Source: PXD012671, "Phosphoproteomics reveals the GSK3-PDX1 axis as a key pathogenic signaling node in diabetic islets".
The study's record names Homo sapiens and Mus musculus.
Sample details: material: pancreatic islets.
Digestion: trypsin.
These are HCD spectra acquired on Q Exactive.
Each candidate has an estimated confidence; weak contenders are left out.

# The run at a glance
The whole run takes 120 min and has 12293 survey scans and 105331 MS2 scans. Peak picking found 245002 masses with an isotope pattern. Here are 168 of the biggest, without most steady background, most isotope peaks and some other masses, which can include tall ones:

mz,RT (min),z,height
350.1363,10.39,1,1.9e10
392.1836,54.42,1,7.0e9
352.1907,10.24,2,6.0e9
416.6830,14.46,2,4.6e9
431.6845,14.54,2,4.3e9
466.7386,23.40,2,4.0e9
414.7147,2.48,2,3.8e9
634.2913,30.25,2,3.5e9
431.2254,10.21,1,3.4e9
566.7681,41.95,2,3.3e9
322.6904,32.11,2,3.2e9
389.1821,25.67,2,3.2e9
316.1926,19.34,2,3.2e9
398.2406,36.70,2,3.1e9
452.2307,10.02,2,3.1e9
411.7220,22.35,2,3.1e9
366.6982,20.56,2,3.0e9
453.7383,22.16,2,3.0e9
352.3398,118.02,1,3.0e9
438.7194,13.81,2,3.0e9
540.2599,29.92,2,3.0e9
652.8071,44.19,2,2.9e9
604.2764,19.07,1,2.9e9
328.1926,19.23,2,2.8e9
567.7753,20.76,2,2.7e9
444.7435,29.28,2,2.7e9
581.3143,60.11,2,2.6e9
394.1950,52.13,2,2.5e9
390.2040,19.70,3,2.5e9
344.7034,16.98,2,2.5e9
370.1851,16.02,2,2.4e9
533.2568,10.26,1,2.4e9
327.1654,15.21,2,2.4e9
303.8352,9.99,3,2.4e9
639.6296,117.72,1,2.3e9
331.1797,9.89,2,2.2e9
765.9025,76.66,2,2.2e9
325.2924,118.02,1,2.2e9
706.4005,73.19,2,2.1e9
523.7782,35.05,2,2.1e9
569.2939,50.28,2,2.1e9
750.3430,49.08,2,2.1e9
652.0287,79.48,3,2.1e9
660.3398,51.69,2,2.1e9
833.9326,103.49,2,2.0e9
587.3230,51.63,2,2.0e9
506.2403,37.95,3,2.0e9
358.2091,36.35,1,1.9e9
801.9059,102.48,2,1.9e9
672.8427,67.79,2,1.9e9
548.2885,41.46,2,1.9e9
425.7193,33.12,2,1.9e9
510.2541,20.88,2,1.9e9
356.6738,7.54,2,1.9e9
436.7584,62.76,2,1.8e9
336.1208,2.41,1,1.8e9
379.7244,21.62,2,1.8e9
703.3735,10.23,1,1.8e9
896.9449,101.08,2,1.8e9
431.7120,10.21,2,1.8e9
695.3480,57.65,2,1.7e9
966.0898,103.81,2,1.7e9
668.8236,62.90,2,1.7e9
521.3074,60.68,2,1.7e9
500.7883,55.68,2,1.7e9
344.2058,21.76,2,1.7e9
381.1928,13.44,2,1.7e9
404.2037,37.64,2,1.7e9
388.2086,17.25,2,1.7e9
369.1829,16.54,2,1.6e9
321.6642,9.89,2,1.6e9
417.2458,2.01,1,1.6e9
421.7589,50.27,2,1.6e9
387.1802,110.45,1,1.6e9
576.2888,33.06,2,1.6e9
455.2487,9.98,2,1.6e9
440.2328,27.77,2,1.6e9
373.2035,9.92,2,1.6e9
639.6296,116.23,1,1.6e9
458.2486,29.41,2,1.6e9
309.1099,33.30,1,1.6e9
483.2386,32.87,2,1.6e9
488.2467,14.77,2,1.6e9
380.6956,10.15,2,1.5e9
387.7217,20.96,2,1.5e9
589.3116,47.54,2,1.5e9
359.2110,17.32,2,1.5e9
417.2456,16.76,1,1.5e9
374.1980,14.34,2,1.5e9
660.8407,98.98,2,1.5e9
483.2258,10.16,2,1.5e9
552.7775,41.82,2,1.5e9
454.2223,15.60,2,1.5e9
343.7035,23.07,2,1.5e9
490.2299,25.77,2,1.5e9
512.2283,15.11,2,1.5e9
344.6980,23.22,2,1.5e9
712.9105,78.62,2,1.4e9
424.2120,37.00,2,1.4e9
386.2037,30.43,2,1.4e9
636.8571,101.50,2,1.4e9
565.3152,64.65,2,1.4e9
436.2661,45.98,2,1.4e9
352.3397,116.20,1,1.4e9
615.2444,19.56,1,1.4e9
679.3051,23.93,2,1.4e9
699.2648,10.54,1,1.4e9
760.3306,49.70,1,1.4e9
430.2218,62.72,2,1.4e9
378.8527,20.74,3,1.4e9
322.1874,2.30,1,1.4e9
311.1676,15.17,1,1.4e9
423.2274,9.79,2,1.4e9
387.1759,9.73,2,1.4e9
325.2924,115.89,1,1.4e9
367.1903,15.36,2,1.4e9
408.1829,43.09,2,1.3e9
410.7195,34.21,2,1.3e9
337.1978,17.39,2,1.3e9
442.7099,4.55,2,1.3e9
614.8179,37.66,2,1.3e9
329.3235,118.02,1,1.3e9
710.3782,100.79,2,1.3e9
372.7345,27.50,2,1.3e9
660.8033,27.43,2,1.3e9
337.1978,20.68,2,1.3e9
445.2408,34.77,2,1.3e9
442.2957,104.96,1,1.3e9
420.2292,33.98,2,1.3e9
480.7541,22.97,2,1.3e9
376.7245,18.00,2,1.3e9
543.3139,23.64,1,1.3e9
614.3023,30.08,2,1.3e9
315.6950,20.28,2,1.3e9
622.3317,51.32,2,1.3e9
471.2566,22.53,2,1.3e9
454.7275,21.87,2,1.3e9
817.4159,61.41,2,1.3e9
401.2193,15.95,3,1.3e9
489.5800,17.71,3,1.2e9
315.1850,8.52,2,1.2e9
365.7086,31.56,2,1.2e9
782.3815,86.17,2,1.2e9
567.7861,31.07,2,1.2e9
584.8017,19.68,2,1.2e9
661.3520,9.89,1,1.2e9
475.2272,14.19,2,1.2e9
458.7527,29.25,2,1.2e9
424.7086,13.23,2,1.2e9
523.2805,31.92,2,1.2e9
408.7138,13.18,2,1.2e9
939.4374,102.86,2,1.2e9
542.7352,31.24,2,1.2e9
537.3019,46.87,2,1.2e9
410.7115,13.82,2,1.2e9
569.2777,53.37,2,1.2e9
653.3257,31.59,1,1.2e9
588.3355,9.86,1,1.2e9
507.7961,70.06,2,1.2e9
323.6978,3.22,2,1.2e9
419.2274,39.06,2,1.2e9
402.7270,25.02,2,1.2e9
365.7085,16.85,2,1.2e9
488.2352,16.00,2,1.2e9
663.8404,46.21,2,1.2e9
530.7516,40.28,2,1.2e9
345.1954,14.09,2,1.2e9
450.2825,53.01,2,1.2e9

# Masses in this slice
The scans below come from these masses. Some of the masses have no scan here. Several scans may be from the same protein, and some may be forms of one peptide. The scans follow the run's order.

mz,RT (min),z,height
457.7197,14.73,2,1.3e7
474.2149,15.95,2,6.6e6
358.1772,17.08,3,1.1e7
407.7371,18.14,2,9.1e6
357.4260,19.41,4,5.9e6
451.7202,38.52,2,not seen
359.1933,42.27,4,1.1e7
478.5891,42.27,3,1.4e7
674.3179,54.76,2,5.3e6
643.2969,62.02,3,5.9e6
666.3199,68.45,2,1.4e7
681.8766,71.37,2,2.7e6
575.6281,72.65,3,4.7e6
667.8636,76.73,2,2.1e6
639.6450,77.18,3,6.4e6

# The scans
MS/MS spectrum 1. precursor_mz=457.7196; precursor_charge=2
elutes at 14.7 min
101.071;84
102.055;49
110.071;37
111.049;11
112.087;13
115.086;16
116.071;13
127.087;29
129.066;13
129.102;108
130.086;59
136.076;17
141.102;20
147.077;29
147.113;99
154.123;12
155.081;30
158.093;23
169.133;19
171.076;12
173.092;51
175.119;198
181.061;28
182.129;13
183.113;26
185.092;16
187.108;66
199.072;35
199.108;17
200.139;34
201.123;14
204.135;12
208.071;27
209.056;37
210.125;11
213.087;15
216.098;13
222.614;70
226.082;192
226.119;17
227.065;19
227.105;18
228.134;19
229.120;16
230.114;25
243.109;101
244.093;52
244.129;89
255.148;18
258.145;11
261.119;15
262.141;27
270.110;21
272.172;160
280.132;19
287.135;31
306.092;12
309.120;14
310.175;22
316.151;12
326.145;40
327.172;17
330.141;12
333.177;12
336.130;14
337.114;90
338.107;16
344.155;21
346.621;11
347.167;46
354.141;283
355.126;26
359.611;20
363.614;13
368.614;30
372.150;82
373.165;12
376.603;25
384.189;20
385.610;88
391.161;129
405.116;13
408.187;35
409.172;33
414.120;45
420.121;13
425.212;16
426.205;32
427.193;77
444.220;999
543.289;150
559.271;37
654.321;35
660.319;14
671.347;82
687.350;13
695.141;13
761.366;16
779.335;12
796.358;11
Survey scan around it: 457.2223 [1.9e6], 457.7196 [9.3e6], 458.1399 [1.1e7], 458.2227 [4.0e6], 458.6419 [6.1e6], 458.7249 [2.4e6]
Fragment annotation: y(1) +R = 175.119, y(3) +GD = 347.167, y(4) +P = 444.220, y(4)++ = 222.614, y(5) +V = 543.289, y(6) +Q = 671.347, b(2) +EN = 244.093, b(3) +Q = 372.150, y(1)-NH3 = 158.093, y(3)-NH3 = 330.141, y(4)-H2O = 426.205, y(4)-NH3 = 427.193, y(6)-NH3 = 654.321, y(6)-H2O++ = 327.172, b(2)-H2O = 226.082, b(2)-NH3 = 227.065, b(3)-H2O = 354.141, b(3)-NH3 = 355.126, a(1) = 102.055, a(2) = 216.098, a(3) = 344.155, internal PG-CO = 127.087, internal PG = 155.081, internal QV-CO = 200.139, internal QV = 228.134, internal NQ = 243.109, internal PGD = 270.110, Q immonium = 101.071, R-NH3 immonium = 112.087
Peptide call: ENQVPGDR [0.99]
From: Calmegin (CLGN, O14967)

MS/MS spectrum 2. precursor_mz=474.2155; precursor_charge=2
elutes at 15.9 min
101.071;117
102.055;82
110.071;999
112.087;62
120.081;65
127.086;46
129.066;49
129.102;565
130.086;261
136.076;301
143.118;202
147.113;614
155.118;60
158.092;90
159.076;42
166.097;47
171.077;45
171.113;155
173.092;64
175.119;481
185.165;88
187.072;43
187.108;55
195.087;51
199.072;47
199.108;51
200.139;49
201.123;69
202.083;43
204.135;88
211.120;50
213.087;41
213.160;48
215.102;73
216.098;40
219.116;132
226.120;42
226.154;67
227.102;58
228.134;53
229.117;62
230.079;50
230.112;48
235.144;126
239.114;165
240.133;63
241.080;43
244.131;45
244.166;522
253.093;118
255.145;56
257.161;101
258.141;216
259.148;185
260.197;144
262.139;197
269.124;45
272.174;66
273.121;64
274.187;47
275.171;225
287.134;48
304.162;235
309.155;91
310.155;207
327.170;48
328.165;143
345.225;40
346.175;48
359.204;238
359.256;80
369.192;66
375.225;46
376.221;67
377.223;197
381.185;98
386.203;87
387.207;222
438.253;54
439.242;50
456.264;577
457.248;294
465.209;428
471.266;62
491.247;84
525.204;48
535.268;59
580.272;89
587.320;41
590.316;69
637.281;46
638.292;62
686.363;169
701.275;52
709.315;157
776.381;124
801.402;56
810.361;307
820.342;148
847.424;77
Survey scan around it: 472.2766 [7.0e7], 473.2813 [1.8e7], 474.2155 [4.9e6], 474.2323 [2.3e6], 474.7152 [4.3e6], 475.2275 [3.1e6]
Fragment annotation: y(1) +R = 175.119, y(2) +E = 304.162, y(4) +FE = 580.272, y(5) +E = 709.315, y(6) +T = 810.361, b(2) +HT = 239.114, y(1)-NH3 = 158.092, y(2)-NH3 = 287.134, a(2) = 211.120, precursor-H2O++ = 465.209, E immonium = 102.055, H immonium = 110.071, R-NH3 immonium = 112.087, F immonium = 120.081
Peptide call: HTEFEER [0.98]
From: Cadherin-17 (CDH17, Q12864)

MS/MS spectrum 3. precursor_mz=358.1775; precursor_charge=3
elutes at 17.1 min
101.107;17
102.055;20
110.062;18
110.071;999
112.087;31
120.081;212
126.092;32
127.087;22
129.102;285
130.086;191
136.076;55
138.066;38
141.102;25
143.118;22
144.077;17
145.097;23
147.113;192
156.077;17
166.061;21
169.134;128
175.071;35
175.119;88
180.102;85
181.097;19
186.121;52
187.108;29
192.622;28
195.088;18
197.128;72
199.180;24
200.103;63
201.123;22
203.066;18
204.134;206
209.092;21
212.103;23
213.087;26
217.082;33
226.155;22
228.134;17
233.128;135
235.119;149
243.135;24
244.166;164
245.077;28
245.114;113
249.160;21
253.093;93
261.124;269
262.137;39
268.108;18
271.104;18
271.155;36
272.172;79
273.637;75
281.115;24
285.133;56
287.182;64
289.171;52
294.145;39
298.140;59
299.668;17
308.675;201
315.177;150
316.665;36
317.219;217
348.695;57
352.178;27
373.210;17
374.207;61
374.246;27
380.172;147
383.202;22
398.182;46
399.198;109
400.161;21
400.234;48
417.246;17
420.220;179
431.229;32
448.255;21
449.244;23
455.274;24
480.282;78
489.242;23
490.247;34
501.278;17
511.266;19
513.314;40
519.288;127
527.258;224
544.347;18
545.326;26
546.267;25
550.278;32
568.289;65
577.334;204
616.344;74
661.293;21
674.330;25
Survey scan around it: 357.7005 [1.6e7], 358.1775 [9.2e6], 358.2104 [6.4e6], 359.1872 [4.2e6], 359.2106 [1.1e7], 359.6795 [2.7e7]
Fragment annotation: y(1) +K = 147.113, y(2) +D = 262.137, y(3) +H = 399.198, y(3)++ = 200.103, y(4) +F = 546.267, y(4)++ = 273.637, y(5) +D = 661.293, b(2) +(+57.02)-RT = 315.177, b(4) +PD = 527.258, b(5) +F = 674.330, y(1)-H2O = 129.102, y(1)-NH3 = 130.086, y(2)-NH3 = 245.114, a(2) = 287.182, internal DFH = 400.161, K immonium = 101.107, H immonium = 110.071, R-NH3 immonium = 112.087, F immonium = 120.081
Peptide call: (+57.02)-RTPDFHDK [0.65]
From: Cytochrome c oxidase subunit 7B, mitochondrial (COX7B, P24311), if the peptide is right

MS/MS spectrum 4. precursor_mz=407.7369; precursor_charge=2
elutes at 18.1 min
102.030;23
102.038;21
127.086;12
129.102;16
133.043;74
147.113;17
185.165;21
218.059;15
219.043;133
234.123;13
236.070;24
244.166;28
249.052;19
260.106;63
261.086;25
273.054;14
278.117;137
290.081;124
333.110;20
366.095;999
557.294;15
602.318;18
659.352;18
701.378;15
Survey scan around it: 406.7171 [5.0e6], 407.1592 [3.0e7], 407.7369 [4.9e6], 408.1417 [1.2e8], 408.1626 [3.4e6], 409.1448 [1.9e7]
Fragment annotation: y(1) +K = 147.113, y(2) +P = 244.166, y(5) +EQT = 602.318, y(6) +V = 701.378, y(1)-H2O = 129.102, a(2) = 185.165
Peptide call: IVEQTPK [0.90]
From: Cadherin-17 (CDH17, Q12864)

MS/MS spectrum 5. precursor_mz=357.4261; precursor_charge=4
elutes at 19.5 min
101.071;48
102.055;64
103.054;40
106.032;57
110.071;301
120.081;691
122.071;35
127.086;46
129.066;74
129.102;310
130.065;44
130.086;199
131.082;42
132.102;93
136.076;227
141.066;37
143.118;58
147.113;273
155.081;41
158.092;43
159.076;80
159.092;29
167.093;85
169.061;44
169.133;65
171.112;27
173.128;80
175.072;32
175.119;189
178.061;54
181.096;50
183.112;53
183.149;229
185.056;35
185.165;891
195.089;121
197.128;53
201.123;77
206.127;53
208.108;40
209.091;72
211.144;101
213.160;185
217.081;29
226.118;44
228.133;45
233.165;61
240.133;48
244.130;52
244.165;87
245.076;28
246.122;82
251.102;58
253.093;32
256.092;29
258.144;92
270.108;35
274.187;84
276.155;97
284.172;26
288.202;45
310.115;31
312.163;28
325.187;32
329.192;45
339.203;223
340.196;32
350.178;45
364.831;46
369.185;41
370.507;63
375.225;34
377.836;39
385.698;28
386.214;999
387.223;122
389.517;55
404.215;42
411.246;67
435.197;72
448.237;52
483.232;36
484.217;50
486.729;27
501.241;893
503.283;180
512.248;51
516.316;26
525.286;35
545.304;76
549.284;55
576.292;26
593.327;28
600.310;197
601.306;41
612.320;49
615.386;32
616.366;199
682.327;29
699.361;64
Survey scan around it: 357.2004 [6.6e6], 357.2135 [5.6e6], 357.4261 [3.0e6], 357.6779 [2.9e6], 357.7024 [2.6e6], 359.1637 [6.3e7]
Fragment annotation: none
Peptide call: unassigned

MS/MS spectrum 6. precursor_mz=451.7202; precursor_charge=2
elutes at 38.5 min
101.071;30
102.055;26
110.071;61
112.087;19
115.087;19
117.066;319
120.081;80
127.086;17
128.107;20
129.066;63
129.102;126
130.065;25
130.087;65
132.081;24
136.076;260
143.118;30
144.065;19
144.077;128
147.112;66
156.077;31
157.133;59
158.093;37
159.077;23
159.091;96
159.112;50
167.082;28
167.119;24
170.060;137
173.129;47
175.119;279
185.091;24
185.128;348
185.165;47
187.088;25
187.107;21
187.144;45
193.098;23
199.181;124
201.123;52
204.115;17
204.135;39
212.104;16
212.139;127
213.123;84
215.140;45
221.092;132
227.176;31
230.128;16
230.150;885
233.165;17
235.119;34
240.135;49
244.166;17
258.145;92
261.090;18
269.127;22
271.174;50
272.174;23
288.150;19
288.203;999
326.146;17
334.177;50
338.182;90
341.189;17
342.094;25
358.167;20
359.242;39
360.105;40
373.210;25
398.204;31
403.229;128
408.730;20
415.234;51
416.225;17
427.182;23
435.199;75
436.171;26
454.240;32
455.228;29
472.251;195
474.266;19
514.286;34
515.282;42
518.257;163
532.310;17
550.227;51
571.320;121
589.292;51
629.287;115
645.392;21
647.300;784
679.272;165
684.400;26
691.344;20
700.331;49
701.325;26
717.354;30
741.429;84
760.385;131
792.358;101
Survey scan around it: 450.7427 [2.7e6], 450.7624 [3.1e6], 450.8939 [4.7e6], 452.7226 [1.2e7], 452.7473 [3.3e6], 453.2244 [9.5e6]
Fragment annotation: y(1) +R = 175.119, y(2) +L = 288.203, y(3) +D = 403.229, y(1)-NH3 = 158.093, y(2)-NH3 = 271.174, y(5)-NH3 = 629.287, a(1) = 101.071, E immonium = 102.055, R-NH3 immonium = 112.087
Peptide call: QQNEDLR [0.60]
From: Alpha-(1,6)-fucosyltransferase (FUT8, Q9BYC5), if the peptide is right

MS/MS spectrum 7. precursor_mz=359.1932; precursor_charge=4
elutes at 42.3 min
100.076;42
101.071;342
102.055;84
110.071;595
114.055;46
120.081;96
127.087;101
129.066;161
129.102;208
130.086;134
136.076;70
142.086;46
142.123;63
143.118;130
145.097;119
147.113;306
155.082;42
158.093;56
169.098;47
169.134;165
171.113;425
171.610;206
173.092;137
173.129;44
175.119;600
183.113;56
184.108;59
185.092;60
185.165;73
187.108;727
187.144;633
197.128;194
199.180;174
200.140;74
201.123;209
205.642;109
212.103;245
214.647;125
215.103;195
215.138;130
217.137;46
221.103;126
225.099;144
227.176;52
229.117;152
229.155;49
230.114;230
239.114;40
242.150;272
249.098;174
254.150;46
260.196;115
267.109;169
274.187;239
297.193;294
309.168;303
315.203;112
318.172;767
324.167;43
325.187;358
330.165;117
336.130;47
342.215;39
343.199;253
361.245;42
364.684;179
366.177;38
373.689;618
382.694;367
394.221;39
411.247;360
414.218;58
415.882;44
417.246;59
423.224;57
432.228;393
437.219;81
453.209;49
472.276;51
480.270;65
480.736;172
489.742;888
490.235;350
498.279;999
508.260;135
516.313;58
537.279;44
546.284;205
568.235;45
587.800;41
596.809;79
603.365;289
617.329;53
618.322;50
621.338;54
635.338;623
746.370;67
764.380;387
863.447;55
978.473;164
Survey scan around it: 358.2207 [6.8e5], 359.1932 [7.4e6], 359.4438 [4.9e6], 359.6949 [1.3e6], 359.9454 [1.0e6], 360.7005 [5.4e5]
Fragment annotation: y(1) +R = 175.119, y(2) +V = 274.187, y(3) +H = 411.247, y(4) +S = 498.279, y(5) +H = 635.338, y(5)++ = 318.172, y(6) +E = 764.380, y(6)++ = 382.694, y(7) +V = 863.447, y(7)++ = 432.228, y(8) +D = 978.473, y(8)++ = 489.742, y(9)++ +I = 546.284, y(10)++ +T = 596.809, b(2) +LG = 171.113, b(3) +A = 242.150, b(4) +T = 343.199, y(1)-NH3 = 158.093, y(3)-NH3 = 394.221, y(4)-H2O = 480.270, y(5)-H2O = 617.329, y(5)-H2O++ = 309.168, y(6)-H2O = 746.370, y(6)-H2O++ = 373.689, y(7)-H2O++ = 423.224, y(8)-H2O++ = 480.736, y(9)-H2O++ = 537.279, y(10)-H2O++ = 587.800, b(4)-H2O = 325.187, a(2) = 143.118, a(4) = 315.203, internal GA-CO = 101.071, internal GA = 129.066, internal AT-CO = 145.097, internal AT-H2O = 155.082, internal AT = 173.092, internal DV-CO = 187.108, internal TI-CO = 187.144, internal TI-H2O = 197.128, internal ID-CO = 201.123, internal GAT-H2O = 212.103, internal DV = 215.103, internal TI = 215.138, internal HS = 225.099, internal ID = 229.117, internal GAT = 230.114, internal EH-CO = 239.114, internal EH-H2O = 249.098, internal EH = 267.109, internal SHV = 324.167, internal TID = 330.165, internal VEH = 366.177, internal VEHS = 453.209, E immonium = 102.055, H immonium = 110.071
Peptide call: LGATIDVEHSHVR [0.99]
From: Ras-related GTP-binding protein A (RRAGA, Q7L523)

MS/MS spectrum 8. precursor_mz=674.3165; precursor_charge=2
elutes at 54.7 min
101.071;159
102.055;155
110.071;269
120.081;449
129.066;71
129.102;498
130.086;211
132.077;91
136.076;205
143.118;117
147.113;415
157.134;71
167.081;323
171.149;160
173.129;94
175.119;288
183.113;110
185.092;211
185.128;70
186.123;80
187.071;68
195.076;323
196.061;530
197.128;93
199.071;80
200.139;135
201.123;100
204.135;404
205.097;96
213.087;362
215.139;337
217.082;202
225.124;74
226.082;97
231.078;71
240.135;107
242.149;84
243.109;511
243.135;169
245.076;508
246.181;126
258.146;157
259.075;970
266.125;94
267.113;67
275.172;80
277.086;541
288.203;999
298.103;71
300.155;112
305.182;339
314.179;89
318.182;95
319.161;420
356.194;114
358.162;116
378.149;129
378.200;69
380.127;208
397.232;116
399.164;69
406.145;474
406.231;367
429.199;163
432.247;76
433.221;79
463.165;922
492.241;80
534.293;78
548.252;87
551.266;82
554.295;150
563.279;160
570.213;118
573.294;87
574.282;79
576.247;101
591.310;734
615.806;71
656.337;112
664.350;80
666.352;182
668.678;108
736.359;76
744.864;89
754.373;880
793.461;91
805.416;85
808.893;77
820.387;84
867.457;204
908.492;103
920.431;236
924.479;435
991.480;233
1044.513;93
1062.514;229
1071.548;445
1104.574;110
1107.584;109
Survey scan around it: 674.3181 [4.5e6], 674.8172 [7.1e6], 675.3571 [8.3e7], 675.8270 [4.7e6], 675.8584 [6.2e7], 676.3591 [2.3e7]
Fragment annotation: y(1) +K = 147.113, y(2) +G = 204.135, y(3) +T = 305.182, y(4) +T = 406.231, y(5) +Q = 534.293, y(6) +G = 591.310, y(7) +Y = 754.373, y(8) +L = 867.457, y(9) +G = 924.479, y(10) +F = 1071.548, b(2) +EM(+15.99) = 277.086, y(1)-H2O = 129.102, y(1)-NH3 = 130.086, y(2)-H2O = 186.123, y(6)-H2O = 573.294, y(6)-NH3 = 574.282, y(7)-H2O = 736.359, b(2)-CH4SO = 213.087, b(2)-H2O = 259.075, b(3)-H2O = 406.145, b(4)-H2O = 463.165, b(5)-H2O = 576.247, a(1) = 102.055, internal FG = 205.097, internal FGL = 318.182, Q immonium = 101.071, F immonium = 120.081, Y immonium = 136.076
Peptide call: EM(+15.99)FGLYGQTTGK [0.99]
From: Small COPII coat GTPase SAR1B (SAR1B, Q9Y6B6)

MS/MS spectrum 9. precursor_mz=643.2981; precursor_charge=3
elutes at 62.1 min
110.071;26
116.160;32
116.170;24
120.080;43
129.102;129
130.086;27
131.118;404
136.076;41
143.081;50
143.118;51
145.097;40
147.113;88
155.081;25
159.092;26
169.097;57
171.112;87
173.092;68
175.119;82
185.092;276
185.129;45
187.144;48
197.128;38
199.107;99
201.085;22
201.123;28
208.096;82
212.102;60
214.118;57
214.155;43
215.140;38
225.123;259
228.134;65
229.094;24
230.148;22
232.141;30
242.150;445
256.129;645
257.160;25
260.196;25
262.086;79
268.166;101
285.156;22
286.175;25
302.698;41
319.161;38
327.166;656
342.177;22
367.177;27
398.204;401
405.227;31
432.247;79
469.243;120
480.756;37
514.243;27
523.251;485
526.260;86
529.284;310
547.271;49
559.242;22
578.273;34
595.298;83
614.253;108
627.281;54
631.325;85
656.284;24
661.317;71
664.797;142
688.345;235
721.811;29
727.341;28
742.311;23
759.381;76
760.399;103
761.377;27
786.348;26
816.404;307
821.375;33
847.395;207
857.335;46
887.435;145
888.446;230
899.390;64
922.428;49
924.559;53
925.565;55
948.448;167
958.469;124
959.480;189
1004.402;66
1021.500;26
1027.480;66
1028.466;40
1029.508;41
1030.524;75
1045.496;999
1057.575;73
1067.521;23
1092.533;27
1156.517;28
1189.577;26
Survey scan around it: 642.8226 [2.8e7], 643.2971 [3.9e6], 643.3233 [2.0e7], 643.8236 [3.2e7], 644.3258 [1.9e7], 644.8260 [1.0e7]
Fragment annotation: y(1) +R = 175.119, y(2) +G = 232.141, y(5) +HEE = 627.281, y(6) +D = 742.311, y(7) +D = 857.335, y(8) +F = 1004.402, y(9)++ +L = 559.242, y(11)++ +PN = 664.797, y(12)++ +N = 721.811, y(13)++ +E = 786.348, b(2) +AT = 173.092, b(3) +L = 286.175, y(11)-NH3++ = 656.284, b(2)-H2O = 155.081, b(3)-H2O = 268.166, a(2) = 145.097, H immonium = 110.071, F immonium = 120.080
Peptide call: ATLAENPNLFDDHEEGR [0.90]
From: Proline-rich protein 15-like protein (PRR15L, Q9BU68)

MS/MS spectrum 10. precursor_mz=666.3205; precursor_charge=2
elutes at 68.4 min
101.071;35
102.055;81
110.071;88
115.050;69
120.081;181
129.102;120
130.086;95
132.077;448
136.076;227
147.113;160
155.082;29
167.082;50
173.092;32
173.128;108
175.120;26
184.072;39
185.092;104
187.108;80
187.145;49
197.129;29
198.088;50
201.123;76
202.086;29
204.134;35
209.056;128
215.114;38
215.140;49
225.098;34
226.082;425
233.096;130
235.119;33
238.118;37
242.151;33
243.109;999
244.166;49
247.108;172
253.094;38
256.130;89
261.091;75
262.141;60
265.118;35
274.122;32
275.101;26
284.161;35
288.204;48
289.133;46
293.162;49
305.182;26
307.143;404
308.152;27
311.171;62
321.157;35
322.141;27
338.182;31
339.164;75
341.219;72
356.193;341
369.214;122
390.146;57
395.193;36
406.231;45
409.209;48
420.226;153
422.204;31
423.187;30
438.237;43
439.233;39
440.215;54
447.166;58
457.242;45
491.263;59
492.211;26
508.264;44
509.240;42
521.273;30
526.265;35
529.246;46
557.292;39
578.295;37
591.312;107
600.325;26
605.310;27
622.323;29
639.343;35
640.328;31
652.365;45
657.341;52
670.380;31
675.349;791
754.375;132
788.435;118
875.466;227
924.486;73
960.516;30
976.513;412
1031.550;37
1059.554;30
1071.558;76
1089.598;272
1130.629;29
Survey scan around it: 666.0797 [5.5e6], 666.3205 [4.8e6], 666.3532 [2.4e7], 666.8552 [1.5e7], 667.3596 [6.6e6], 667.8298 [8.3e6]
Relative to scan 8, the neutral mass is about 15.99 Da lighter. Recurring here: that scan's y(1), y(2), y(3), y(4), y(6), y(7), y(9) and y(10). Shifted by that mass: that scan's b(2) to 261.091.
Fragment annotation: y(1) +K = 147.113, y(2) +G = 204.134, y(3) +T = 305.182, y(4) +T = 406.231, y(6) +GQ = 591.312, y(7) +Y = 754.375, y(9) +GL = 924.486, y(10) +F = 1071.558, b(2) +EM = 261.091, y(1)-H2O = 129.102, y(1)-NH3 = 130.086, y(2)-NH3 = 187.108, b(3)-H2O = 390.146, b(4)-H2O = 447.166, a(1) = 102.055, a(2) = 233.096, Q immonium = 101.071, F immonium = 120.081, Y immonium = 136.076
Peptide call: EMFGLYGQTTGK [0.99]
From: Small COPII coat GTPase SAR1B (SAR1B, Q9Y6B6)

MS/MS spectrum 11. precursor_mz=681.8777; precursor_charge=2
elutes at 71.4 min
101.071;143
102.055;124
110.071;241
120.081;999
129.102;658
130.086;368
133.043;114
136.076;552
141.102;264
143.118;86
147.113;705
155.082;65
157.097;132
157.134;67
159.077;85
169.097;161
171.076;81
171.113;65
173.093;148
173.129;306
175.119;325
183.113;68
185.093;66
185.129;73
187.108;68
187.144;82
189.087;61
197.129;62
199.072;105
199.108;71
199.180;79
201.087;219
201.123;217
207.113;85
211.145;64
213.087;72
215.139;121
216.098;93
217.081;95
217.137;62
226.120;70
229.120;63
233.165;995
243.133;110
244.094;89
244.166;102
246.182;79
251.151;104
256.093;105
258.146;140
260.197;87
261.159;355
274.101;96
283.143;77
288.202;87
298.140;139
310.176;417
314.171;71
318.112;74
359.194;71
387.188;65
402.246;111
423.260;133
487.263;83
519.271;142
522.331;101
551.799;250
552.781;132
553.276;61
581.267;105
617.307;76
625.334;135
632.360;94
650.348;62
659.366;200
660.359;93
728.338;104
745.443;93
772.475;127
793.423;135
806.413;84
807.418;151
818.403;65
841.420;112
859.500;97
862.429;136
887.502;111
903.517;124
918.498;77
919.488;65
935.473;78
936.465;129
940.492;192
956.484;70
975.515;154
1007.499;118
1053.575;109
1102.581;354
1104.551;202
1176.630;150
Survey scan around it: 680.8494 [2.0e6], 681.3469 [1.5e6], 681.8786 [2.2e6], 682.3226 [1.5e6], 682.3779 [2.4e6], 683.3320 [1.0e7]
Fragment annotation: y(1) +K = 147.113, y(2) +Y = 310.176, y(3) +I = 423.260, y(4) +V = 522.331, y(6) +HL = 772.475, y(7) +D = 887.502, y(9) +SQ = 1102.581, y(9)++ = 551.799, y(10)++ +F = 625.334, b(2) +LF = 261.159, b(6) = 728.338, b(7) +L = 841.420, b(8) +V = 940.492, b(9) +I = 1053.575, y(1)-H2O = 129.102, y(1)-NH3 = 130.086, a(2) = 233.165, internal SQ = 216.098, internal QD = 244.094, internal HL = 251.151, Q immonium = 101.071, H immonium = 110.071, F immonium = 120.081, Y immonium = 136.076
Peptide call: LFSQDHLVIYK [0.99]
From: ADP-ribose pyrophosphatase, mitochondrial (NUDT9, Q9BW91)

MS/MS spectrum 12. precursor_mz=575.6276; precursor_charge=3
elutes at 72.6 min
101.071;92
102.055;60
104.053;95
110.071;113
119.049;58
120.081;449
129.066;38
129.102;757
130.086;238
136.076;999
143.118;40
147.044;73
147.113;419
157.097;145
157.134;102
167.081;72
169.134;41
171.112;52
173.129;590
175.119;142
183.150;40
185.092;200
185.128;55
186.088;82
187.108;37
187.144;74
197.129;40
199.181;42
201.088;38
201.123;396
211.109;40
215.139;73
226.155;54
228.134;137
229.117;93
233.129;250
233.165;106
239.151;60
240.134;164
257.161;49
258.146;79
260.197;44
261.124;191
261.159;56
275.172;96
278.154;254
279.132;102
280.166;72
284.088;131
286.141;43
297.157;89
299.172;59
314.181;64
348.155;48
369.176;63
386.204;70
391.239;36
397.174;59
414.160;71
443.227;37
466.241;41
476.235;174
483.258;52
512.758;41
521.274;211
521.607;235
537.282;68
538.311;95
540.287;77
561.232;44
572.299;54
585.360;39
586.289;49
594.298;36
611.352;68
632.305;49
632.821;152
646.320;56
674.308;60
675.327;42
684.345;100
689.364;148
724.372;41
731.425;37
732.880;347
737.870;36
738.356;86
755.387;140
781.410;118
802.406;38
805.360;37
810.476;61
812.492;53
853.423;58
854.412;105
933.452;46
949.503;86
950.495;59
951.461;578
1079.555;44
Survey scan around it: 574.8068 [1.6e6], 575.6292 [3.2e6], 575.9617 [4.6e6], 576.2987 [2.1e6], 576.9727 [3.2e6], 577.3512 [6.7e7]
Fragment annotation: y(1) +K = 147.113, y(2) +M = 278.154, y(3) +L = 391.239, y(4) +F = 538.311, y(8) = 854.412, y(9) +P = 951.461, y(9)++ = 476.235, y(10) +K = 1079.555, y(10)++ = 540.287, y(12)++ +GQ = 632.821, y(13)++ +L = 689.364, y(14)++ +S = 732.880, y(15)++ +P = 781.410, b(2) +YP = 261.124, b(3) +S = 348.155, b(6) +LGQ = 646.320, b(14)++ = 724.372, y(1)-H2O = 129.102, y(1)-NH3 = 130.086, y(4)-NH3 = 521.274, y(9)-H2O = 933.452, b(4)-H2O = 443.227, a(2) = 233.129, internal LG-CO = 143.118, internal PS-CO = 157.097, internal PS-H2O = 167.081, internal LG = 171.112, internal SL-CO = 173.129, internal PS = 185.092, internal GQ = 186.088, internal SL = 201.123, internal KP = 226.155, internal FL-CO = 233.165, internal SLG-H2O = 240.134, internal QK = 257.161, internal SLG = 258.146, internal FL = 261.159, internal LGQ = 299.172, internal GQK = 314.181, internal SLGQ = 386.204, internal PGGSD = 414.160, internal PSLGQ = 483.258, internal PGGSDF = 561.232, internal PSLGQK = 611.352, Q immonium = 101.071, M immonium = 104.053, F immonium = 120.081, Y immonium = 136.076
Peptide call: YPSLGQKPGGSDFLMK [0.99]
From: Alpha-endosulfine (ENSA, O43768)

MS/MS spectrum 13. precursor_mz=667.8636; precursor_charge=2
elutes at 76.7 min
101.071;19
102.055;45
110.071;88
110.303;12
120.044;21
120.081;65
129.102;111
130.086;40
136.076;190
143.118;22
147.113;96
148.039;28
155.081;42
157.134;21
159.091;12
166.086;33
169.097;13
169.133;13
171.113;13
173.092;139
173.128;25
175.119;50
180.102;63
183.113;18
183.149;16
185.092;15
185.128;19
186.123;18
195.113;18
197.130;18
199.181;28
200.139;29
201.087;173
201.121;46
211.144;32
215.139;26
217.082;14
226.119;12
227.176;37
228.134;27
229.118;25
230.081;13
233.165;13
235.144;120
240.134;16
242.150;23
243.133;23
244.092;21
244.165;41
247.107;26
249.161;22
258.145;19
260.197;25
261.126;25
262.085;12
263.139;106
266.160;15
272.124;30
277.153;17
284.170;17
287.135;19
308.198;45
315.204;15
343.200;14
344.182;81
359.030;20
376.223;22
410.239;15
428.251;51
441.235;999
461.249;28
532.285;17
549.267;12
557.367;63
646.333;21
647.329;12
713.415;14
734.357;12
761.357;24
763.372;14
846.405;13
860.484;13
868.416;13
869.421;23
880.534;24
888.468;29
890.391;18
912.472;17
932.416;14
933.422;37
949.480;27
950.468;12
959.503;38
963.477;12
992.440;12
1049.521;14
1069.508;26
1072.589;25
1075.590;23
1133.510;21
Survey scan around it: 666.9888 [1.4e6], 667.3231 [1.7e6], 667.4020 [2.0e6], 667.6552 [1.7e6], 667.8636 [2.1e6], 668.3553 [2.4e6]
Fragment annotation: y(1) +K = 147.113, y(2) +L = 260.197, y(5) +PSL = 557.367, y(8) +TDD = 888.468, y(9) +A = 959.503, y(10) +L = 1072.589, b(2) +VY = 263.139, b(3) +L = 376.223, y(1)-H2O = 129.102, y(1)-NH3 = 130.086, a(2) = 235.144, Y immonium = 136.076
Peptide call: VYLATDDPSLLK [0.99]
From: Alpha-(1,6)-fucosyltransferase (FUT8, Q9BYC5)

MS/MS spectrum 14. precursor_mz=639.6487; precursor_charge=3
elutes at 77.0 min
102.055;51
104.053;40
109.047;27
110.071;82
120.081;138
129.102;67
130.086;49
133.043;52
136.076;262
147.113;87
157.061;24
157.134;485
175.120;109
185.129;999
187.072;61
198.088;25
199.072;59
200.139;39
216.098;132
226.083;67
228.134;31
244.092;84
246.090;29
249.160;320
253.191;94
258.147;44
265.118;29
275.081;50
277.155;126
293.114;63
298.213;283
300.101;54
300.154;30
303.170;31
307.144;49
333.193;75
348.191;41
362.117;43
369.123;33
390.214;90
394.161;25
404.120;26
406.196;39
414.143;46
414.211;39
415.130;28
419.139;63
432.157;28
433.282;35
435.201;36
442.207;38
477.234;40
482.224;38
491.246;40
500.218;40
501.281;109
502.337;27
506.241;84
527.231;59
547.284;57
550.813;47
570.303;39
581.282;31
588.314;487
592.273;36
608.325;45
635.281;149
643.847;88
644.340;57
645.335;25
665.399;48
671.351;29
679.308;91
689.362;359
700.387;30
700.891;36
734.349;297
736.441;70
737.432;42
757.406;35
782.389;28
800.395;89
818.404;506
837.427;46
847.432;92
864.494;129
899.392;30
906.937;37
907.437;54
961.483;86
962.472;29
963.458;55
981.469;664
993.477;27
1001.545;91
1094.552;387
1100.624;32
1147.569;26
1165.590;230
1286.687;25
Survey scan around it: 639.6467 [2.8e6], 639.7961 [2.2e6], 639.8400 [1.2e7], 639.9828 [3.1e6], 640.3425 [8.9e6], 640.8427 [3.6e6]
Fragment annotation: none
Peptide call: no peptide assigned
Seems to contain ions of: EGMNIVEAMER (2+, m/z 639.79): y(1) = 175.120, b(2) = 187.072, b(4) = 432.157, y(3) = 435.201, y(4) = 506.241, y(5) = 635.281, y(6) = 734.349, y(7) = 847.432, y(8) = 961.483

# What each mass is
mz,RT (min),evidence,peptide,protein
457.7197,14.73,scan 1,ENQVPGDR,CLGN
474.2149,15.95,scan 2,HTEFEER,CDH17
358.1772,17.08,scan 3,(+57.02)-RTPDFHDK (uncertain),"COX7B, if the peptide is right"
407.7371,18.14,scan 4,IVEQTPK,CDH17
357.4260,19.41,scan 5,not assigned,-
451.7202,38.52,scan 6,QQNEDLR (uncertain),"FUT8, if the peptide is right"
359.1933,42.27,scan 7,LGATIDVEHSHVR,RRAGA
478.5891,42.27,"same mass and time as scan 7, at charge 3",LGATIDVEHSHVR,RRAGA
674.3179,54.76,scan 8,EM(+15.99)FGLYGQTTGK,SAR1B
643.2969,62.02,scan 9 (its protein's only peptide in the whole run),ATLAENPNLFDDHEEGR,PRR15L (rests on one peptide)
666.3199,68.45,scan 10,EMFGLYGQTTGK,SAR1B
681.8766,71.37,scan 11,LFSQDHLVIYK,NUDT9
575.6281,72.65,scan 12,YPSLGQKPGGSDFLMK,ENSA
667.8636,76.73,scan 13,VYLATDDPSLLK,FUT8
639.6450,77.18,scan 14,not assigned,-

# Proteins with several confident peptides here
- Scans 2 and 4: 2 peptides of Cadherin-17 (CDH17, Q12864). These scans cover residues 381-387 and 732-738 of its 832 residues.